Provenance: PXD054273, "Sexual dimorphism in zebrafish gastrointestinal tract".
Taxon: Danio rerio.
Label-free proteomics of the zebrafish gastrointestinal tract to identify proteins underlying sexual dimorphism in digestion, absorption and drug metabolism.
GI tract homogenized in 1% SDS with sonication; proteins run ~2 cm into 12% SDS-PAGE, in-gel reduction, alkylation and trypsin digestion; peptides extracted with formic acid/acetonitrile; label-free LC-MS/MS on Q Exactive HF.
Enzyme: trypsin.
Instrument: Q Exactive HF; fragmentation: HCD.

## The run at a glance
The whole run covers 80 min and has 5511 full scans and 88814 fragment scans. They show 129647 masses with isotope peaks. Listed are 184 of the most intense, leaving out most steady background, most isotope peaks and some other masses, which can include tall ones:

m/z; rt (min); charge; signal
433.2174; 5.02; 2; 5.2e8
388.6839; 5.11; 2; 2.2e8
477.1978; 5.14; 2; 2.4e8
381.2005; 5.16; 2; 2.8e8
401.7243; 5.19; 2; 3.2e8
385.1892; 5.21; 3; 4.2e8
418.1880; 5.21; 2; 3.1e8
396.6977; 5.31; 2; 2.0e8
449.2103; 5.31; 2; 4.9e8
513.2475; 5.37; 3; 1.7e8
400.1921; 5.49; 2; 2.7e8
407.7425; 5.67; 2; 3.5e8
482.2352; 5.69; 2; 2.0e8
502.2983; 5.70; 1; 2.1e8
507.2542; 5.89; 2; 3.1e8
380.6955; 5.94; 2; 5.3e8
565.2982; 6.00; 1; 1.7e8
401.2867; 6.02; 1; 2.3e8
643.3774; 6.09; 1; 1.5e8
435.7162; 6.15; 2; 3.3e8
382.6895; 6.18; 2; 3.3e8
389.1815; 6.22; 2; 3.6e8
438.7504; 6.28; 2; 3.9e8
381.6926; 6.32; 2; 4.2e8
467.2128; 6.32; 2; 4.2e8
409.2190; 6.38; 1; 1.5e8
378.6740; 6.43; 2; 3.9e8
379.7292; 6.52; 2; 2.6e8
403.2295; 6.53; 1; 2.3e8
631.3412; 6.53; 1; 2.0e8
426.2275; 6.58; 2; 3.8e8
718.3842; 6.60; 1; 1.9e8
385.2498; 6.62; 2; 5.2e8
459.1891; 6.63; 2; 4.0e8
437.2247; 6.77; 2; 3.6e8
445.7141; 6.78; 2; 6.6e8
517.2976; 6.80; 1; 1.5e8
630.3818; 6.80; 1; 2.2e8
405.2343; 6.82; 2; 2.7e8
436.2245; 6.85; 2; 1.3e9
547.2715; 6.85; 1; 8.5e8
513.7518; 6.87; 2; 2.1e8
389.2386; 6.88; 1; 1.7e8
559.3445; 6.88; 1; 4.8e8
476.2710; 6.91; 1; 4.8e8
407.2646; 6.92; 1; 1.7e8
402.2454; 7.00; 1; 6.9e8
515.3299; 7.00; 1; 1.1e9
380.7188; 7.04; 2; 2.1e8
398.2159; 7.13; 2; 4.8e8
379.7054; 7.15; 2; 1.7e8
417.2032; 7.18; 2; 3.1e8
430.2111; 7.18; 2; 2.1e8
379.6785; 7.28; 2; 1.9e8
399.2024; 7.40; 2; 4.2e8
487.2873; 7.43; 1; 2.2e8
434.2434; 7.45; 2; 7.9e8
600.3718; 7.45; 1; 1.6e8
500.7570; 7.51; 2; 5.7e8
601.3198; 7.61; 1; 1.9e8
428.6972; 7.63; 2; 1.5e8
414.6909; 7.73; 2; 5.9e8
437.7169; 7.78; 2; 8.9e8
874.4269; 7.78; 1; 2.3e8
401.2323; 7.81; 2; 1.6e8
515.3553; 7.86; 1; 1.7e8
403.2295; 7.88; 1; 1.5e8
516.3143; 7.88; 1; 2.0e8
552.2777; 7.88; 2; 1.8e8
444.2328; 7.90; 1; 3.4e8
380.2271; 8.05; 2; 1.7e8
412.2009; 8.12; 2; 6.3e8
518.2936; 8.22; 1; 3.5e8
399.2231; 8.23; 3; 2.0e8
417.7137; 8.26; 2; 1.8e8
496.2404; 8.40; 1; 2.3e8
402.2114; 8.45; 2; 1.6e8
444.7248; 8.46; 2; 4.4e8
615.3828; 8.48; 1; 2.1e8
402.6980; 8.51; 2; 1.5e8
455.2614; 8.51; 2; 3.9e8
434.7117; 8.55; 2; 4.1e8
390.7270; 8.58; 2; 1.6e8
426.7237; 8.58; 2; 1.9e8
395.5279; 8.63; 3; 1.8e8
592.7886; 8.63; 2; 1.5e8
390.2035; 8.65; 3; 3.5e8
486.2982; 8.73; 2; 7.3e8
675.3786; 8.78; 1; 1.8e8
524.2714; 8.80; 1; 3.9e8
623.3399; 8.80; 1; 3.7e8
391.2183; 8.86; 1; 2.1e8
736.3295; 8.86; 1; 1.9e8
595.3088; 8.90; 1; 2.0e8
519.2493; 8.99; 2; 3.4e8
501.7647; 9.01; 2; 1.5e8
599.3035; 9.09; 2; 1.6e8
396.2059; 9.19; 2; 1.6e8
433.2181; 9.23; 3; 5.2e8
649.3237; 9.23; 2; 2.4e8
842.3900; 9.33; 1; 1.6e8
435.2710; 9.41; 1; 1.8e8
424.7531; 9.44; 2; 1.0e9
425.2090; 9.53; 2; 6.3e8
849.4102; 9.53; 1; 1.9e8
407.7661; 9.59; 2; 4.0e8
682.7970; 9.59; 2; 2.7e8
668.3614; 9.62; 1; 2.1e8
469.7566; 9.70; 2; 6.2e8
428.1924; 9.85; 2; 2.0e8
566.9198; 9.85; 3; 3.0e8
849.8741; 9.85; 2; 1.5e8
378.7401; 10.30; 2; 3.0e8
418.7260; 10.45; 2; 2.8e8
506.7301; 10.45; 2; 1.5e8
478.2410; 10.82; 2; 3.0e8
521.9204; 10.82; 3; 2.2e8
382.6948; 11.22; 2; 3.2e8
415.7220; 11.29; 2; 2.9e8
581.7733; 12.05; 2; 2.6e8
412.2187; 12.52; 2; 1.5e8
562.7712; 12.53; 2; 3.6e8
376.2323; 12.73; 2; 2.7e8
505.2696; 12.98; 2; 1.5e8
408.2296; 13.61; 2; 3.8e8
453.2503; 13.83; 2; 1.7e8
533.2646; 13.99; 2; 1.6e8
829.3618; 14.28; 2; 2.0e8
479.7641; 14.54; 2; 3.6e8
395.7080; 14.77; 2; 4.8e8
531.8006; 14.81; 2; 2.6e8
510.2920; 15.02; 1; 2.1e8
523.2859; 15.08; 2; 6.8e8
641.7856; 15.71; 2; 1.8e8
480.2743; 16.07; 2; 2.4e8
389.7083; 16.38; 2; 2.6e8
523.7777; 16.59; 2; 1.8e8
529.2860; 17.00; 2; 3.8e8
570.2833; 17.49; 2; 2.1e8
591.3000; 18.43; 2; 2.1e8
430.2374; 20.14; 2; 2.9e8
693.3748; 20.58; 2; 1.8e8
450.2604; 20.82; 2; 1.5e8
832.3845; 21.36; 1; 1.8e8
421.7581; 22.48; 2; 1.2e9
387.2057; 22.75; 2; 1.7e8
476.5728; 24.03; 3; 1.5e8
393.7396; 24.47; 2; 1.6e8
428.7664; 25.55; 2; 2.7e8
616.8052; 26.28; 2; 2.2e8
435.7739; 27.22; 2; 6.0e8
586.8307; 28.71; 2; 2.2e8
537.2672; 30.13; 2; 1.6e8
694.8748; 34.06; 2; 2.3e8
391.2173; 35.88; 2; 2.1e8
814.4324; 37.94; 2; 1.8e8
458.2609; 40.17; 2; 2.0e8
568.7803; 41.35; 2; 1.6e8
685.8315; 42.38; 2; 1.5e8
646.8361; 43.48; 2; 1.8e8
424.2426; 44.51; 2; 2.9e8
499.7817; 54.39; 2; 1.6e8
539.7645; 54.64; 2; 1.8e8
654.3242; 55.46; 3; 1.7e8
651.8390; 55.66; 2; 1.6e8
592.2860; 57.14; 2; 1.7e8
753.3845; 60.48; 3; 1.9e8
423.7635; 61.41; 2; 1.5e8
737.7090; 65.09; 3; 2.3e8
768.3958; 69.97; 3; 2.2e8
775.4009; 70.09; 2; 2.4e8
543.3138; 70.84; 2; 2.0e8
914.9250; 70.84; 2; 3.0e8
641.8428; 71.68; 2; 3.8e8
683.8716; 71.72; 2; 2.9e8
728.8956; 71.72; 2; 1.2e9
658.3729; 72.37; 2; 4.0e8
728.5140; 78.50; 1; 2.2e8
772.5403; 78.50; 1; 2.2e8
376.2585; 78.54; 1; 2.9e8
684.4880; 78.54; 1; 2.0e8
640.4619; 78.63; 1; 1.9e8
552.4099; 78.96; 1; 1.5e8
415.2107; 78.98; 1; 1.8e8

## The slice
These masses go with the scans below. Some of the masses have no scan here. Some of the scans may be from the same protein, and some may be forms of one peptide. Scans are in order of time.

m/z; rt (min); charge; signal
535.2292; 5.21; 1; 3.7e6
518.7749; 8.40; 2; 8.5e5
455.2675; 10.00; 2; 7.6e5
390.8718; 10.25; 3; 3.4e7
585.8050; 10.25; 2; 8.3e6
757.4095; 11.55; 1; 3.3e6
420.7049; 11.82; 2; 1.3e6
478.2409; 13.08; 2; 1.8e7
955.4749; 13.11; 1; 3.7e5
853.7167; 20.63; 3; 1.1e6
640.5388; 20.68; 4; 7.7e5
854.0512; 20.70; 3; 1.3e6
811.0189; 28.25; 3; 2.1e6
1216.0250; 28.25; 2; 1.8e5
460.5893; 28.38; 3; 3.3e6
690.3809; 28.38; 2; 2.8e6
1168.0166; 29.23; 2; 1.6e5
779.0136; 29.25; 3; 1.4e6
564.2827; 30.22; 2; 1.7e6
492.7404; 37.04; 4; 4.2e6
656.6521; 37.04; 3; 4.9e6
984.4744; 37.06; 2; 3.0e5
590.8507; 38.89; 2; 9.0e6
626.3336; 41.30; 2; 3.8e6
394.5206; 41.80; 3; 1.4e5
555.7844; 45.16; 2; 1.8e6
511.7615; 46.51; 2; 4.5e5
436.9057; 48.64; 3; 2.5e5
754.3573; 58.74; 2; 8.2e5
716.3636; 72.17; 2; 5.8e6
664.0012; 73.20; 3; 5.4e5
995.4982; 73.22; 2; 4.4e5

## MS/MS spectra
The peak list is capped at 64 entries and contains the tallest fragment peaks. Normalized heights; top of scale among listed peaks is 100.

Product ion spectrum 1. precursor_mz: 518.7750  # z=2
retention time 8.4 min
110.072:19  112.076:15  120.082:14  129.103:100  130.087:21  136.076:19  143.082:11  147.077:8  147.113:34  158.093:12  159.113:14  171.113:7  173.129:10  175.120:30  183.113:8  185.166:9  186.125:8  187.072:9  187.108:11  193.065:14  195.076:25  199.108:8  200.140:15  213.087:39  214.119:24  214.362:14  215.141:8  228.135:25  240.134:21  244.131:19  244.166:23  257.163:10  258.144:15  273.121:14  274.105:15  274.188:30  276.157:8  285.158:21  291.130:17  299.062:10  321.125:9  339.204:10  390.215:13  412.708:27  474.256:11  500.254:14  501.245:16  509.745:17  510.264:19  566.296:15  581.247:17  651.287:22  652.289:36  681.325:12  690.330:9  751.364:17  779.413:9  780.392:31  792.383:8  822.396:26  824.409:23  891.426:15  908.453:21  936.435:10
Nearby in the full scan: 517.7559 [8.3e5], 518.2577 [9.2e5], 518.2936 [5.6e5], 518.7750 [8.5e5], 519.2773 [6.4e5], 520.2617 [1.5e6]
Annotated peaks: y1 (147.113) | y5 (566.296) | y6 (681.325) | y7 (780.392) | y8 (908.453) | b2 (257.163) | y1-H2O (129.103) | y1-NH3 (130.087) | y2-NH3 (258.144) | y8-NH3 (891.426) | b2-NH3 (240.134) | b3-NH3 (339.204) | prec-NH3 2+ (510.264) | imm. F (120.082)
What it could be:
1. KQVDGFSQK, 99%

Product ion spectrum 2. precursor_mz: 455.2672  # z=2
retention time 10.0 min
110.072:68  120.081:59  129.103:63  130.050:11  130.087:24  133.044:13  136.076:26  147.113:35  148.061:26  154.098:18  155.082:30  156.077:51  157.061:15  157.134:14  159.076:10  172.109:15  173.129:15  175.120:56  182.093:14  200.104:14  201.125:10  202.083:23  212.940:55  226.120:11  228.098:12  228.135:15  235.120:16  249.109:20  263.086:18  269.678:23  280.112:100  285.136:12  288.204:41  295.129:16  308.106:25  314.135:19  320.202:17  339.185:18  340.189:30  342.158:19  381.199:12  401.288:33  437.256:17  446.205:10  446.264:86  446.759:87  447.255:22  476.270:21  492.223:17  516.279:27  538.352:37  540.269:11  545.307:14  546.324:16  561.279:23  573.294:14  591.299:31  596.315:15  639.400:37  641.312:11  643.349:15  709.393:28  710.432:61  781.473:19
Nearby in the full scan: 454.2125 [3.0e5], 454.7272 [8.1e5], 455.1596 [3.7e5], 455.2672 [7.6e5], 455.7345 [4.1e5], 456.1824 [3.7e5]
Annotated peaks: y1 (175.120) | y2 (288.204) | y3 (401.288) | y4 (538.352) | y4 2+ (269.678) | y5 (639.400) | y5 2+ (320.202) | y6 (710.432) | y7 (781.473) | b2 (200.104) | b2-H2O (182.093) | b5-NH3 (492.223) | a2 (172.109) | prec-H2O 2+ (446.264) | prec-NH3 2+ (446.759) | imm. H (110.072)
What it could be:
1. QAATHLLR, 99%

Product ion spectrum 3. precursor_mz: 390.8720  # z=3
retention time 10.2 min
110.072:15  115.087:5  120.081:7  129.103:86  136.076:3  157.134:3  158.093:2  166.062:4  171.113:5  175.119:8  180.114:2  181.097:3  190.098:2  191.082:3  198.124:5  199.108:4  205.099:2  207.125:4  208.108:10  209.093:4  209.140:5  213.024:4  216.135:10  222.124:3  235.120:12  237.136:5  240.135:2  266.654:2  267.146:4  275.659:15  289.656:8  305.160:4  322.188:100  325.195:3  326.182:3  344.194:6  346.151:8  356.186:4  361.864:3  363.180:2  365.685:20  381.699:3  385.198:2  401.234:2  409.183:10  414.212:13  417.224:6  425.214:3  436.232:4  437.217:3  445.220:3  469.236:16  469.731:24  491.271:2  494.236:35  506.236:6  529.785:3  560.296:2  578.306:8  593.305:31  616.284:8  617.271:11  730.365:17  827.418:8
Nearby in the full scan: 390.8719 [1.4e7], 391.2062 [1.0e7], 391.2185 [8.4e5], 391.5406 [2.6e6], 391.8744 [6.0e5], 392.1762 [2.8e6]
Annotated peaks: y1 (175.119) | y2 (322.188) | y3 (437.217) | y4 (494.236) | y5 (593.305) | y6 (730.365) | y6 2+ (365.685) | y7 (827.418) | y7 2+ (414.212) | y9 3+ (361.864) | b2 (216.135) | b3 (344.194) | b5 (578.306) | b5 2+ (289.656) | b8 2+ (425.214) | y1-NH3 (158.093) | y2-NH3 (305.160) | y8-H2O 2+ (469.236) | y8-NH3 2+ (469.731) | b2-H2O (198.124) | b2-NH3 (199.108) | b3-H2O (326.182) | b5-H2O (560.296) | prec-NH3 3+ (385.198) | int. PH-CO (207.125) | int. HV-CO (209.140) | int. PH (235.120) | int. HV (237.136) | int. QPH (363.180) | int. HVGD (409.183) | int. KQPH (491.271) | int. PHVGD (506.236) | imm. H (110.072) | imm. F (120.081)
What it could be:
1. SKQPHVGDFR, 99%

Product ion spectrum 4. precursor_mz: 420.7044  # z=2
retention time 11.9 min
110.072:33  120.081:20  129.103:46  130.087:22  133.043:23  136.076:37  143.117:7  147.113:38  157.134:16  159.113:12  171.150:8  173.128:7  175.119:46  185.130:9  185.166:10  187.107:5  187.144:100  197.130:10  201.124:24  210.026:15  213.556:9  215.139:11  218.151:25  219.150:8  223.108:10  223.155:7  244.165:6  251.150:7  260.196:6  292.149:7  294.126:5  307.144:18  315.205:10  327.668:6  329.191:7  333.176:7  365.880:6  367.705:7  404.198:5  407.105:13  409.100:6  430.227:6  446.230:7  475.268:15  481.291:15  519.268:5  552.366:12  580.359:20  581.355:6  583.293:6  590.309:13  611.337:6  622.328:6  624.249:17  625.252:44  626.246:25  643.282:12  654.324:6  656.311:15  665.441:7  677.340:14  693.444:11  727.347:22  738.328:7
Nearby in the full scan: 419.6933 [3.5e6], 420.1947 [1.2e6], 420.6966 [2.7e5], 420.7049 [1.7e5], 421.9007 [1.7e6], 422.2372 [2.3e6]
Annotated peaks: y1 (175.119) | y4 (519.268) | y5 (590.309) | y6 (677.340) | a2 (223.108) | imm. C(cam) (133.043) | imm. Y (136.076)
What it could be:
1. YSAIC(cam)AR, 90%

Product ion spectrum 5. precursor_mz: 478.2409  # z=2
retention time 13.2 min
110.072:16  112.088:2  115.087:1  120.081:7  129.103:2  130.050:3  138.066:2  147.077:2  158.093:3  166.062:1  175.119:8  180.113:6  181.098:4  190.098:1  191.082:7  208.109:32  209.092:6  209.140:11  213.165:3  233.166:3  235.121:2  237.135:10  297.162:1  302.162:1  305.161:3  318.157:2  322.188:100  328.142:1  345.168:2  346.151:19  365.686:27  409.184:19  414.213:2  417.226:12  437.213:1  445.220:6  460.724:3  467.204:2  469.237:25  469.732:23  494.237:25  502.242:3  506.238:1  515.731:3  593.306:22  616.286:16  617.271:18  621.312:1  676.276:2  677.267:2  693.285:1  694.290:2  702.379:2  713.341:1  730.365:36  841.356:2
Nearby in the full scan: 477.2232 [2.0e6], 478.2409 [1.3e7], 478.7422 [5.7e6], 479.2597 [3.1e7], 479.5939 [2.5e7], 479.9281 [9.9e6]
Compared with scan 3, this peptide measures about 215.13 Da lighter. Shared peaks include that scan's y1, y2, y3, y4, y5, y6, y6 2+ and y7 2+.
Annotated peaks: y1 (175.119) | y2 (322.188) | y3 (437.213) | y4 (494.237) | y5 (593.306) | y6 (730.365) | y6 2+ (365.686) | y7 2+ (414.213) | y1-NH3 (158.093) | y2-NH3 (305.161) | y6-NH3 (713.341) | b2-H2O (208.109) | b2-NH3 (209.092) | b3-H2O (345.168) | b3-NH3 (346.151) | b4-NH3 (445.220) | b5-NH3 (502.242) | b6-H2O (616.286) | b6-NH3 (617.271) | prec-H2O 2+ (469.237) | prec-NH3 2+ (469.732) | int. HV-CO (209.140) | int. PH (235.121) | int. HV (237.135) | int. HVGD (409.184) | int. PHVGD (506.238) | imm. H (110.072) | imm. R-NH3 (112.088) | imm. F (120.081)
What it could be:
1. QPHVGDFR, 99%

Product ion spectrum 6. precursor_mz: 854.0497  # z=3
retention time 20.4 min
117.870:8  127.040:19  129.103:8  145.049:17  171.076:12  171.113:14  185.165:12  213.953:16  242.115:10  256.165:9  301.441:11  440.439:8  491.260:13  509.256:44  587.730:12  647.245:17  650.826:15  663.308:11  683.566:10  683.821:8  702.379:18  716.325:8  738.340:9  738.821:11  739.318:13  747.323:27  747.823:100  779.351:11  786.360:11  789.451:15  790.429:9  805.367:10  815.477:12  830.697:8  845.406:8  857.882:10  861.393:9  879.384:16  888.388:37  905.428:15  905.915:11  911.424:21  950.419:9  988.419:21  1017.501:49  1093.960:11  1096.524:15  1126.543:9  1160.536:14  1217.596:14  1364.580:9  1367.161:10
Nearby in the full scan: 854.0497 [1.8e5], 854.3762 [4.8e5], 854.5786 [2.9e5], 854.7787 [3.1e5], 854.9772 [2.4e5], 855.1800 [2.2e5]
Annotated peaks: y7 (879.384) | y8 (950.419) | y14 2+ (786.360) | b9 (988.419) | b15 2+ (805.367) | y1-H2O (129.103)
What it could be:
1. KDKEDEDAGPPC(cam)GPIAC(cam)NETVEK with an M+1 precursor, 60%

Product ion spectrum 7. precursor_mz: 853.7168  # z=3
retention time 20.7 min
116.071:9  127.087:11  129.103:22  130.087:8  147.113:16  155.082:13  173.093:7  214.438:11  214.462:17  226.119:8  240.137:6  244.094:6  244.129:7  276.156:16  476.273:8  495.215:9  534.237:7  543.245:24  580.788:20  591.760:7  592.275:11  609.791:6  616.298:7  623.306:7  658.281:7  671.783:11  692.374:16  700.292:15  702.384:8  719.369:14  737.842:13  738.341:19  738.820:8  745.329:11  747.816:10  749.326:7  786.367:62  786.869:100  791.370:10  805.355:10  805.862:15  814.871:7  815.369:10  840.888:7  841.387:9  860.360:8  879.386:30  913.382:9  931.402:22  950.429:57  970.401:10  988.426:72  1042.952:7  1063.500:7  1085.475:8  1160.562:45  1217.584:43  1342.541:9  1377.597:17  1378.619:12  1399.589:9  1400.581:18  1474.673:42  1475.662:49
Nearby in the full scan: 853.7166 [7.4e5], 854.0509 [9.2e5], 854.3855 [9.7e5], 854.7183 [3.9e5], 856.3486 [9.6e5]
Annotated peaks: y1 (147.113) | y2 (276.156) | y4 (476.273) | y6 (719.369) | y7 (879.386) | y8 (950.429) | y9 (1063.500) | y10 (1160.562) | y10 2+ (580.788) | y11 (1217.584) | y12 (1377.597) | y13 (1474.673) | y13 2+ (737.842) | y14 2+ (786.367) | y15 2+ (814.871) | b2 (244.129) | b5 (616.298) | b6 (745.329) | b7 (860.360) | b8 (931.402) | b9 (988.426) | b10 (1085.475) | b10 2+ (543.245) | b11 2+ (591.760) | b12 (1342.541) | b12 2+ (671.783) | b13 (1399.589) | b13 2+ (700.292) | b15 2+ (805.355) | b16 2+ (840.888) | y1-H2O (129.103) | y1-NH3 (130.087) | y15-H2O 2+ (805.862) | y16-H2O 2+ (841.387) | b2-H2O (226.119) | b8-H2O (913.382) | b9-H2O (970.401) | b10-H2O 2+ (534.237) | int. GP-CO (127.087) | int. GP (155.082) | int. NE (244.094) | y13 2+ M+1 (738.341) | y14 2+ M+1 (786.869) | y15 2+ M+1 (815.369)
What it could be:
1. KDKEDEDAGPPC(cam)GPIAC(cam)NETVEK, 99%

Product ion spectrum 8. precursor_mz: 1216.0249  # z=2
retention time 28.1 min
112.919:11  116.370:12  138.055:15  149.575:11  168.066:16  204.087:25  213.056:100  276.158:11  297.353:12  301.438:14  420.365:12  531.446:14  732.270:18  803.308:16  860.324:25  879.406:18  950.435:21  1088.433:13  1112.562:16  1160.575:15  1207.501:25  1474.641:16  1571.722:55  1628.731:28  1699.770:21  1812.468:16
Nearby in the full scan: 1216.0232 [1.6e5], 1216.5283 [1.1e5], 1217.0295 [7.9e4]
Compared with scan 7, the neutral mass is about 128.09 Da lighter. Shared peaks include that scan's y2, y8, y10 and y13. Moved by the same mass: scan 7's b7 to 732.270 (b6 here), b8 to 803.308 (b7 here), b9 to 860.324 (b8 here).
Annotated peaks: y2 (276.158) | y8 (950.435) | y10 (1160.575) | y13 (1474.641) | y14 (1571.722) | y15 (1628.731) | y16 (1699.770) | b6 (732.270) | b7 (803.308) | b8 (860.324) | prec-NH3 2+ (1207.501)
What it could be:
1. DKEDEDAGPPC(cam)GPIAC(cam)NETVEK, 90%

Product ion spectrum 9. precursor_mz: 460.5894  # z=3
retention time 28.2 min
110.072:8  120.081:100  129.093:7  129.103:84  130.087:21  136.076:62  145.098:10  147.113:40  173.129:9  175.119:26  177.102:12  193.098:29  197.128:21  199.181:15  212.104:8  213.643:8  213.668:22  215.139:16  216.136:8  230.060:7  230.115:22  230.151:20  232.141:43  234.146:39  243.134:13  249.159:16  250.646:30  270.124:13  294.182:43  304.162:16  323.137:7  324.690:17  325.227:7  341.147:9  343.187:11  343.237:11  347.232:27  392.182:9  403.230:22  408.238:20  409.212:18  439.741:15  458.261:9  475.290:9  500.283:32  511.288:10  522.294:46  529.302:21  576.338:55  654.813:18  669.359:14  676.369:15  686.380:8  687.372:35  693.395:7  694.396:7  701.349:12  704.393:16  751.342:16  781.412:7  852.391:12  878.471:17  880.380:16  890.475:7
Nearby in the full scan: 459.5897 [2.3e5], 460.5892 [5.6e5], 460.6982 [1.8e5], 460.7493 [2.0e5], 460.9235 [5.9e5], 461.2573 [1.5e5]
Annotated peaks: y1 (147.113) | y2 (234.146) | y3 (347.232) | y4 (475.290) | y5 (576.338) | y6 (704.393) | b2 (230.151) | b3 (343.237) | b5 (529.302) | b6 (676.369) | y1-H2O (129.103) | y1-NH3 (130.087) | y2-H2O (216.136) | y4-NH3 (458.261) | y6-H2O (686.380) | y6-NH3 (687.372) | y8-H2O (890.475) | b3-H2O (325.227) | b5-H2O (511.288) | imm. F (120.081)
What it could be:
1. TKIEGFQTQISK, 99%

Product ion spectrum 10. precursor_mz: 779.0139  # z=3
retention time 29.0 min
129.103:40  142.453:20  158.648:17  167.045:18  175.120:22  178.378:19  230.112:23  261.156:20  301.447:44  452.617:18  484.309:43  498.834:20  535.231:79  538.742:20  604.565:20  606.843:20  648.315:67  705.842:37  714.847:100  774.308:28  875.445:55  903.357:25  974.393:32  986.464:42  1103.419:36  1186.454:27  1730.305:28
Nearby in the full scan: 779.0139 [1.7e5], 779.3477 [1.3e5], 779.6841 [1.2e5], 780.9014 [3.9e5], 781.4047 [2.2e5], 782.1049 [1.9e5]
Annotated peaks: y2 (261.156) | y4 (535.231) | y5 (648.315) | y7 (875.445) | b6 (774.308) | b7 (903.357) | b8 (974.393) | b9 (1103.419) | y1-H2O (129.103) | y8-NH3 (986.464) | b10-H2O (1186.454)
What it could be:
1. ETEHNYEAETQQNIIC(cam)NNK, 90%

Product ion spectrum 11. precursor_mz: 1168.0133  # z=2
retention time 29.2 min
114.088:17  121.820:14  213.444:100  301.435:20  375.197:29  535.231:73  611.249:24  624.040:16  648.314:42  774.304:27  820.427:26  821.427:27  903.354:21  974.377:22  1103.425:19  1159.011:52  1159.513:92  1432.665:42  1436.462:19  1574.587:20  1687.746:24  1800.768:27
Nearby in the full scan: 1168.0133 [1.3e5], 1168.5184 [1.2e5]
The same neutral mass as scan 10, in a different charge state and at about the same time. Shared peaks include scan 10's b6, b7, b8, b9, y4 and y5.
Annotated peaks: y3 (375.197) | y4 (535.231) | y5 (648.314) | y12 (1432.665) | b5 (611.249) | b6 (774.304) | b7 (903.354) | b8 (974.377) | b9 (1103.425) | b14 (1687.746) | b15 (1800.768) | prec-H2O 2+ (1159.011) | prec-NH3 2+ (1159.513)
What it could be:
1. ETEHNYEAETQQNIIC(cam)NNK, 90%

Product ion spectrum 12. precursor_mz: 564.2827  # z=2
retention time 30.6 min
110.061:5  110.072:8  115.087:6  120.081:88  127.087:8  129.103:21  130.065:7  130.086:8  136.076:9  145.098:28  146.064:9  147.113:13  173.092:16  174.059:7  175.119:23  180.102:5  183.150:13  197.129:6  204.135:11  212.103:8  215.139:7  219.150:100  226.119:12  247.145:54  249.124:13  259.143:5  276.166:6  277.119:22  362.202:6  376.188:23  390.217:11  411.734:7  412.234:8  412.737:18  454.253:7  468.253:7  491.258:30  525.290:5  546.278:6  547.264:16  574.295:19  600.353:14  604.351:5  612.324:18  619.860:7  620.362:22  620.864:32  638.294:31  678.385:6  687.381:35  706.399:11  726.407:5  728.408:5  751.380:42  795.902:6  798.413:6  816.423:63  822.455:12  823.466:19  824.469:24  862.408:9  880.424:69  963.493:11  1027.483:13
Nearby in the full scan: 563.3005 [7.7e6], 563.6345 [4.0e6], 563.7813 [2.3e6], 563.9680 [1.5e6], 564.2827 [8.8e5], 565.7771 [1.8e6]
Annotated peaks: y1 (175.119) | y2 (276.166) | y4 (491.258) | y5 (638.294) | y6 (751.380) | y7 (880.424) | y8 (1027.483) | b2 (247.145) | b3 (376.188) | y2-NH3 (259.143) | y5-CH4SO (574.295) | y6-CH4SO (687.381) | y7-CH4SO (816.423) | y7-H2O (862.408) | y8-CH4SO (963.493) | a2 (219.150) | int. FE-CO (249.124) | int. FE (277.119) | imm. F (120.081)
What it could be:
1. VFELM(ox)TNTR with an M+1 precursor, 99%

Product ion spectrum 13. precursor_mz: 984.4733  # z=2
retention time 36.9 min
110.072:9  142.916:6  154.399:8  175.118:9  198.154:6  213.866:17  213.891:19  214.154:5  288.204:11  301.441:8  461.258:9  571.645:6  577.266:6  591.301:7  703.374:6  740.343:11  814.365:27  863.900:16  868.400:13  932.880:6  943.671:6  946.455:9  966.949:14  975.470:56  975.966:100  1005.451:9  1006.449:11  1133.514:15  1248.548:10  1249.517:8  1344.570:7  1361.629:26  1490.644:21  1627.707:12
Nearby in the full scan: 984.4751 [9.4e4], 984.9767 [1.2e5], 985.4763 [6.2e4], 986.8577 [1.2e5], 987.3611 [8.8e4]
Annotated peaks: y1 (175.118) | y2 (288.204) | y4 (577.266) | y5 (740.343) | y6 (868.400) | y7 (1005.451) | y8 (1133.514) | y9 (1248.548) | y10 (1361.629) | y11 (1490.644) | y12 (1627.707) | y12 2+ (814.365) | y13 2+ (863.900) | b4-NH3 (461.258) | b6-NH3 (703.374) | b8-NH3 (946.455) | a2 (214.154) | prec-H2O 2+ (975.470) | prec-NH3 2+ (975.966) | imm. H (110.072) | y7 M+1 (1006.449)
What it could be:
1. QLVHELDQHQYC(cam)ELR, 99%

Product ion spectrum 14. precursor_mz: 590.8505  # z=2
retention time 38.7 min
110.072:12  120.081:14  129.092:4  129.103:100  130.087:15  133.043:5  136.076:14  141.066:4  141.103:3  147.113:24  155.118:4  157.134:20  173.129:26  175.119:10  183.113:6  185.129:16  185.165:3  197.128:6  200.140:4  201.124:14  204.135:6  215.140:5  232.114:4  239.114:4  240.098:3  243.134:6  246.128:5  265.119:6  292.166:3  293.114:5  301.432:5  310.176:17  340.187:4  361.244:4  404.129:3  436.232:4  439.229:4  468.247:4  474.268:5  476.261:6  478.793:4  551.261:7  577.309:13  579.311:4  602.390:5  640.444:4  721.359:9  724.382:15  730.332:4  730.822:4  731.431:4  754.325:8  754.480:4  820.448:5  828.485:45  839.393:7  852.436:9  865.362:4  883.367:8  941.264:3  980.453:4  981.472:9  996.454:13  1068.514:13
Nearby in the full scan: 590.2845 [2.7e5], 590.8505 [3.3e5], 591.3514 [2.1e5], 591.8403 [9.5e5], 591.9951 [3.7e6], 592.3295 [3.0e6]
Annotated peaks: y1 (147.113) | y3 (361.244) | y5 (602.390) | y6 (731.431) | y7 (828.485) | y8 2+ (478.793) | b5 (579.311) | b7 (820.448) | y1-H2O (129.103) | y1-NH3 (130.087) | a2 (197.128)
What it could be:
1. (pyro)-QIKPEIQTLK, 99%

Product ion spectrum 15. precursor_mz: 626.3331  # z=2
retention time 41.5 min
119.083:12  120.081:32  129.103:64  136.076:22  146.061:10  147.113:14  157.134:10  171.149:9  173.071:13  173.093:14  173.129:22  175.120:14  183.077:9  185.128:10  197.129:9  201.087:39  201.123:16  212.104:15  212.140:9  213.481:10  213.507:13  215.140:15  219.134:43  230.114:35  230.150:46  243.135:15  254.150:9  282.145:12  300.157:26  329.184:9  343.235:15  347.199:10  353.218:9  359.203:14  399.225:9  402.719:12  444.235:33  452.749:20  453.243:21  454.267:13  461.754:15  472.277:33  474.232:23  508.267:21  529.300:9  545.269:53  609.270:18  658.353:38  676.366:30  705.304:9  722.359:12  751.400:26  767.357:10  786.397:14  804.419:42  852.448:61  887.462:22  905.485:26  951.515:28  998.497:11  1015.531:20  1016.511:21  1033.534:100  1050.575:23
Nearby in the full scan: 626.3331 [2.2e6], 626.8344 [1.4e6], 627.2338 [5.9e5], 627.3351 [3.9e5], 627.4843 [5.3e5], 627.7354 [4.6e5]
Relative to scan 9, this peptide measures about 128.09 Da lighter. Recurring here: that scan's b2, b3, b5 and b6. Moved by the same mass: that scan's y3 to 219.134 (y2 here), y4 to 347.199 (y3 here).
Annotated peaks: y2 (219.134) | y3 (347.199) | b2 (230.150) | b3 (343.235) | b4 (472.277) | b5 (529.300) | b6 (676.366) | b7 (804.419) | b7 2+ (402.719) | b8 (905.485) | b8 2+ (453.243) | b9 (1033.534) | y2-H2O (201.123) | y3-H2O (329.184) | b2-H2O (212.140) | b4-H2O (454.267) | b6-H2O (658.353) | b8-H2O (887.462) | b8-H2O 2+ (444.235) | b9-H2O (1015.531) | b9-NH3 (1016.511) | b9-H2O 2+ (508.267) | int. QT-H2O (212.104) | int. IE-CO (215.140) | int. QT (230.114) | int. IE (243.135) | int. IEG-H2O (282.145) | int. IEG (300.157) | imm. F (120.081)
What it could be:
1. TKIEGFQTQIS, 99%

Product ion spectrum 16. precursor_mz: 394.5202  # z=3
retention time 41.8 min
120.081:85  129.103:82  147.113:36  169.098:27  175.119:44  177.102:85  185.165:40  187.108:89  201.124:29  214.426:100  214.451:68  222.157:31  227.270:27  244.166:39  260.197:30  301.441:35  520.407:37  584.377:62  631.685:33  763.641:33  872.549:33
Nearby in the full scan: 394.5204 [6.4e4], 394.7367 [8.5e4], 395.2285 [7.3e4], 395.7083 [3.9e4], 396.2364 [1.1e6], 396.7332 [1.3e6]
Annotated peaks: none
What it could be: unidentified

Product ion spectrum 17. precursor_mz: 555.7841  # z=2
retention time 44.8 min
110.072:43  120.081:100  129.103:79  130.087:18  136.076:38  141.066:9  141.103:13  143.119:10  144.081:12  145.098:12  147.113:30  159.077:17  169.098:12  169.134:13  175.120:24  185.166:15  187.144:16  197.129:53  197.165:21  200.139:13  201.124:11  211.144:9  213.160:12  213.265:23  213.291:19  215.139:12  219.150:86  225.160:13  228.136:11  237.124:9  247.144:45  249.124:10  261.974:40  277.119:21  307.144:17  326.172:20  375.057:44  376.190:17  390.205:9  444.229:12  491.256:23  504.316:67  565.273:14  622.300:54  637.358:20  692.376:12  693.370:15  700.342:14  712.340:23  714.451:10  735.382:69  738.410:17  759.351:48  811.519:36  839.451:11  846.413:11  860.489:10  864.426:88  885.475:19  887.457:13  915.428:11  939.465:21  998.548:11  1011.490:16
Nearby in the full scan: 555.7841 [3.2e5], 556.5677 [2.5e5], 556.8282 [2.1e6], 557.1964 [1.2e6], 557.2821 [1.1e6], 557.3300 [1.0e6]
Annotated peaks: y1 (175.120) | y3 (390.205) | y4 (491.256) | y5 (622.300) | y6 (735.382) | y7 (864.426) | y8 (1011.490) | b2 (247.144) | b3 (376.190) | y4-H2O 2+ (237.124) | y7-H2O (846.413) | a2 (219.150) | imm. F (120.081)
What it could be:
1. VFELMTNTR, 99%

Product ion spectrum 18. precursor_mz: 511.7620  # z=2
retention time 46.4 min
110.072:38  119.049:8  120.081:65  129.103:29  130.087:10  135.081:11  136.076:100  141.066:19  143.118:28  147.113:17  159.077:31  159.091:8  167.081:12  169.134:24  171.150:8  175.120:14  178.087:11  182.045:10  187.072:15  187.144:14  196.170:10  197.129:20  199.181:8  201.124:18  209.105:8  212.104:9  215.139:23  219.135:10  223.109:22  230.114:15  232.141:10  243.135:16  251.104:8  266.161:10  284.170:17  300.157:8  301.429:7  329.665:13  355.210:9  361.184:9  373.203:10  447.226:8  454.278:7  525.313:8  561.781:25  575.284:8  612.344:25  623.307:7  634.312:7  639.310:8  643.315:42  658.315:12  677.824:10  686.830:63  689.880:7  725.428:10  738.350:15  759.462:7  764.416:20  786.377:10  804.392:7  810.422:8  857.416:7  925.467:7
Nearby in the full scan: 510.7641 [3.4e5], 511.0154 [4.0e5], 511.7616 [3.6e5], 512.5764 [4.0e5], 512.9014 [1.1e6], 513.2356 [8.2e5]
Relative to scan 15, this peptide measures about 229.14 Da lighter. Recurring here: scan 15's y2. Shifted by that mass: scan 15's b4 to 243.135 (b2 here), b5 to 300.157 (b3 here), b6 to 447.226 (b4 here), b7 to 575.284 (b5 here), b9 to 804.392 (b7 here).
Annotated peaks: y2 (219.135) | b2 (243.135) | b3 (300.157) | b4 (447.226) | b5 (575.284) | b7 (804.392) | y2-H2O (201.124) | b6-H2O (658.315) | b7-H2O (786.377) | a2 (215.139) | imm. F (120.081)
What it could be:
1. IEGFQTQIS, 75%

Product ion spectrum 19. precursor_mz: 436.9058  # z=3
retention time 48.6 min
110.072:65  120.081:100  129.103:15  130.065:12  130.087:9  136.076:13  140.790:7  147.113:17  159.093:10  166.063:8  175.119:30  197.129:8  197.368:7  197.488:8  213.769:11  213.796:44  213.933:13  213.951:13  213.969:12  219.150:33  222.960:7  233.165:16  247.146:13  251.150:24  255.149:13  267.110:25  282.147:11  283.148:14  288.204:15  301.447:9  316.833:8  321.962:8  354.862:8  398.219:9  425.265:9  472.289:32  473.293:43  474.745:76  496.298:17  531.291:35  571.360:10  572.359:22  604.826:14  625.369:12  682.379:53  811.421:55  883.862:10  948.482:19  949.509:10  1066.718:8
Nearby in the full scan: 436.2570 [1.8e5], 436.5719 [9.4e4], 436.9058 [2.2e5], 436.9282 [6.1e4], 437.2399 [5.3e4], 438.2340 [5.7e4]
Annotated peaks: y1 (175.119) | y2 (288.204) | y3 (425.265) | y4 (496.298) | y5 (682.379) | y6 (811.421) | y7 (948.482) | y7 2+ (474.745) | y7 3+ (316.833) | y8 2+ (531.291) | y9 2+ (604.826) | b2 (247.146) | a2 (219.150) | int. LH (251.150) | int. HE (267.110) | int. FLH (398.219) | imm. H (110.072) | imm. F (120.081) | imm. W (159.093)
What it could be:
1. VFLHEWAHLR with an M+1 precursor, 99%

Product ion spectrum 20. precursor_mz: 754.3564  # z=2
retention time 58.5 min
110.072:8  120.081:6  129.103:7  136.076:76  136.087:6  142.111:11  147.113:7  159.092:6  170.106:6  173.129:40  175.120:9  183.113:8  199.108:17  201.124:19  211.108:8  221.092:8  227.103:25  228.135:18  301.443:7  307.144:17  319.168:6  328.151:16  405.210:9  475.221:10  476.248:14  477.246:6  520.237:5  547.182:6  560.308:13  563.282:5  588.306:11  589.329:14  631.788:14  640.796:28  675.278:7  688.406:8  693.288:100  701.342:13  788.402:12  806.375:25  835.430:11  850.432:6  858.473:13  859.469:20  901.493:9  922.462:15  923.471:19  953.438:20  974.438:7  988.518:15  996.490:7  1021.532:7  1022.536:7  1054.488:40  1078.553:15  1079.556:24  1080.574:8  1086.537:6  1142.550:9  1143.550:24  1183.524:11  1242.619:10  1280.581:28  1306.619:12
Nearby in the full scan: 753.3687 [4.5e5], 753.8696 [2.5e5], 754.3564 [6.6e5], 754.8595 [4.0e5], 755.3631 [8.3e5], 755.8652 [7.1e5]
Annotated peaks: y1 (147.113) | y2 (307.144) | y6 (693.288) | y7 (806.375) | y8 (953.438) | y9 (1054.488) | y10 (1183.524) | y11 (1280.581) | y11 2+ (640.796) | b2 (228.135) | b10 (1086.537) | y1-H2O (129.103) | y6-H2O (675.278) | y11-H2O 2+ (631.788) | b2-NH3 (211.108) | int. PET (328.151) | int. PETF (475.221) | int. PSSDC(cam) (547.182) | int. PETFL (588.306) | imm. F (120.081)
What it could be:
1. INPETFLPSSDC(cam)K, 99%

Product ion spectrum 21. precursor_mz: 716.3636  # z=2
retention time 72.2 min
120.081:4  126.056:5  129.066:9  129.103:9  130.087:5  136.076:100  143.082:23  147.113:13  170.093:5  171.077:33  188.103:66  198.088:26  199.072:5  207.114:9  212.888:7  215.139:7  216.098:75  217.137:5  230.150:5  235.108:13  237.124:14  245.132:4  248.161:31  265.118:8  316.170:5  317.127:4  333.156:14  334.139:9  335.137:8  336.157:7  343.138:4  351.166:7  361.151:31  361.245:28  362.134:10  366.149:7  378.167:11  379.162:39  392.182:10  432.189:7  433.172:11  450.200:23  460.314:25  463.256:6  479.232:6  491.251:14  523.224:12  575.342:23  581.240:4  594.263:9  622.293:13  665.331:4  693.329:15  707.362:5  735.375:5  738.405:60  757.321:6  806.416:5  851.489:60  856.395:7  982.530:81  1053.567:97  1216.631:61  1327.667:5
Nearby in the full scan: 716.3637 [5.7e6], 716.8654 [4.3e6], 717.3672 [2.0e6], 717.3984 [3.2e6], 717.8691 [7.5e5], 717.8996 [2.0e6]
Annotated peaks: y1 (147.113) | y2 (248.161) | y3 (361.245) | y4 (460.314) | y5 (575.342) | y6 (738.405) | y7 (851.489) | y8 (982.530) | y9 (1053.567) | y10 (1216.631) | b2 (216.098) | b3 (379.162) | b4 (450.200) | b5 (581.240) | y1-H2O (129.103) | y1-NH3 (130.087) | y2-H2O (230.150) | b2-H2O (198.088) | b2-NH3 (199.072) | b3-H2O (361.151) | b3-NH3 (362.134) | b4-H2O (432.189) | b4-NH3 (433.172) | a2 (188.103) | a3 (351.166) | prec-H2O 2+ (707.362) | int. YA-CO (207.114) | int. IT (215.139) | int. ML-CO (217.137) | int. YA (235.108) | int. TY-CO (237.124) | int. ML (245.132) | int. TY (265.118) | int. AML (316.170) | int. TYA (336.157) | int. YAM (366.149) | int. YDV (378.167) | int. LYD (392.182) | int. YAML (479.232) | int. LYDV (491.251) | int. MLYD (523.224) | imm. Y (136.076)
What it could be:
1. NTYAMLYDVITK, 99%

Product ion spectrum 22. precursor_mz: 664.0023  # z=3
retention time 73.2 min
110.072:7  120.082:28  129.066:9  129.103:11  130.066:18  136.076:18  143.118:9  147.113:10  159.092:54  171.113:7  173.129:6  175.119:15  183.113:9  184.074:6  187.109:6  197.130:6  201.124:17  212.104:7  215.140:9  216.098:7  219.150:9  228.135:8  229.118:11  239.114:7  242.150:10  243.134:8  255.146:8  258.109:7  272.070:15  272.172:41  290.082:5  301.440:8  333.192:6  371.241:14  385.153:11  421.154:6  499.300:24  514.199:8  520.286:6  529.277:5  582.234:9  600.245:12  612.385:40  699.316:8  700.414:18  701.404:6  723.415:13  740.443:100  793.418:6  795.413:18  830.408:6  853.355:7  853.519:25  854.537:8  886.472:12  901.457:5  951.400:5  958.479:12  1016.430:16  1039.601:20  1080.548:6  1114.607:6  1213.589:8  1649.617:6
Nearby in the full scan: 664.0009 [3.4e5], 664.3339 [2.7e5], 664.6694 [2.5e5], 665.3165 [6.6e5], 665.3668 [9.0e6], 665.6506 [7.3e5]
Annotated peaks: y1 (175.119) | y2 (272.172) | y3 (371.241) | y4 (499.300) | y5 (612.385) | y6 (740.443) | y7 (853.519) | y8 (1039.601) | b2 (290.082) | b8 (951.400) | y2-NH3 (255.146) | y6-NH3 (723.415) | b2-H2O (272.070) | b3-H2O (385.153) | b5-H2O (600.245) | b6-H2O (699.316) | int. TV-CO (173.129) | int. TV-H2O (183.113) | int. VS (187.109) | int. VP (197.130) | int. TV (201.124) | int. NT (216.098) | int. LN (228.135) | int. IQ (242.150) | int. SM(ox)W (421.154) | imm. W (159.092)
What it could be:
1. EC(cam)LNTVSM(ox)WIQLQVPR, 99%

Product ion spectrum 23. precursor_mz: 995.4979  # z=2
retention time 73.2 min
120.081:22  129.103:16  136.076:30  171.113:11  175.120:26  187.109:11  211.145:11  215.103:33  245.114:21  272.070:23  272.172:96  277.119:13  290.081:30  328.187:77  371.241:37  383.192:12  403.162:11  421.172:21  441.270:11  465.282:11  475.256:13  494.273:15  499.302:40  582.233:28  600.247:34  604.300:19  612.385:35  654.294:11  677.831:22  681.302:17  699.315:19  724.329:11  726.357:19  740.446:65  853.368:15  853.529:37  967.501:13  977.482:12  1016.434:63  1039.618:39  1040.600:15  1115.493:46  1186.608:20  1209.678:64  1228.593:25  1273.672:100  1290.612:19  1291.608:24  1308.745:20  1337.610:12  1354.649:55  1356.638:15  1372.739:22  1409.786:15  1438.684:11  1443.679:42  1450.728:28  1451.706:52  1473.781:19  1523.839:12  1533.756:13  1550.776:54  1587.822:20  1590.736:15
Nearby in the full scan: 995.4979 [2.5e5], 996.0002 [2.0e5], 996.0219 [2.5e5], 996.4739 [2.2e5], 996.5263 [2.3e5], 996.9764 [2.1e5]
Same neutral mass as scan 22, in a different charge state and at about the same time. The peaks in common include that scan's y1, y2, y3, y4, y5, y6, y7 and y8.
Annotated peaks: y1 (175.120) | y2 (272.172) | y3 (371.241) | y4 (499.302) | y5 (612.385) | y6 (740.446) | y7 (853.529) | y8 (1039.618) | y10 (1273.672) | y11 (1372.739) | y12 (1473.781) | y13 (1587.822) | b2 (290.081) | b3 (403.162) | y10-CH4SO (1209.678) | y11-CH4SO (1308.745) | y12-CH4SO (1409.786) | y13-CH4SO (1523.839) | b2-H2O (272.070) | b5-H2O (600.247) | b6-H2O (699.315)
What it could be:
1. EC(cam)LNTVSM(ox)WIQLQVPR, 99%
Probable co-eluting peptide: GLETFSQLVYEDDYGVR (2+), giving b2 (171.113) | y4 (494.273) | y6 (724.329) | y7 (853.368) | y8 (1016.434) | y10 (1228.593) | y11 (1356.638) | y12 (1443.679)

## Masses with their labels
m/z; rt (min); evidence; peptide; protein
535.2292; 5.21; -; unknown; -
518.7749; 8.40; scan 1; KQVDGFSQK; psme1
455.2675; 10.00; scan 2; QAATHLLR; clca1
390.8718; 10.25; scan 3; SKQPHVGDFR; psme1
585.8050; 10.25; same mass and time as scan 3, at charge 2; SKQPHVGDFR; psme1
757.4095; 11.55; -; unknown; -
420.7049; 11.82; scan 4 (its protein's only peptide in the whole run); YSAIC(cam)AR; atp5f1e (rests on one peptide)
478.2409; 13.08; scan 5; QPHVGDFR; psme1
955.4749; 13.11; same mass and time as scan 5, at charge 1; QPHVGDFR; psme1
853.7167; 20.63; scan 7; KDKEDEDAGPPC(cam)GPIAC(cam)NETVEK; psme1
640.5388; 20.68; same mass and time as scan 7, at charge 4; KDKEDEDAGPPC(cam)GPIAC(cam)NETVEK; psme1
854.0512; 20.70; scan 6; KDKEDEDAGPPC(cam)GPIAC(cam)NETVEK with an M+1 precursor (uncertain); psme1, if the peptide is right
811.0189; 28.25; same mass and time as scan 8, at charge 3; DKEDEDAGPPC(cam)GPIAC(cam)NETVEK; psme1
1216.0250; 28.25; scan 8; DKEDEDAGPPC(cam)GPIAC(cam)NETVEK; psme1
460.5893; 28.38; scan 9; TKIEGFQTQISK; psme1
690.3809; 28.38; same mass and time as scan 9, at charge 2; TKIEGFQTQISK; psme1
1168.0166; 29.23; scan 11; ETEHNYEAETQQNIIC(cam)NNK; clca1
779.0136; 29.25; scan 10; ETEHNYEAETQQNIIC(cam)NNK; clca1
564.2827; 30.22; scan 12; VFELM(ox)TNTR with an M+1 precursor; psme1
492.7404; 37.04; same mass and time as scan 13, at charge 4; QLVHELDQHQYC(cam)ELR; psme1
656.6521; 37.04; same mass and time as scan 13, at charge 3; QLVHELDQHQYC(cam)ELR; psme1
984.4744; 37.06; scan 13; QLVHELDQHQYC(cam)ELR; psme1
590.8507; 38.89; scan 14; (pyro)-QIKPEIQTLK; psme1
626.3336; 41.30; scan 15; TKIEGFQTQIS; psme1
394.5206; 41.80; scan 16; unknown; -
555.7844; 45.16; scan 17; VFELMTNTR; psme1
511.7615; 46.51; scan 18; IEGFQTQIS (uncertain); psme1, if the peptide is right
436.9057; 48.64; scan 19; VFLHEWAHLR with an M+1 precursor; clca1
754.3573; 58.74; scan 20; INPETFLPSSDC(cam)K; clca1
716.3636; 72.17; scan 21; NTYAMLYDVITK; psme1
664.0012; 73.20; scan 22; EC(cam)LNTVSM(ox)WIQLQVPR; psme1
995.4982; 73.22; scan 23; EC(cam)LNTVSM(ox)WIQLQVPR; psme1

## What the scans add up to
- Scans 1, 3, 5, 7, 8, 9, 12, 13, 14, 15, 17, 21, 22 and 23: 12 peptides of Proteasome activator complex subunit 1 (psme1, Q9PTH5). These scans cover residues 12-20, 87-109, 113-138, 153-173, 186-210 and 218-229 of its 248 residues. Scans 6 and 18 may belong here too.
- Scans 2, 10, 11, 19 and 20: 4 peptides of Calcium-activated chloride channel regulator 1 isoform X1 (clca1, A0AB32T148). These scans cover residues 217-226, 272-284, 312-330 and 392-399 of its 974 residues.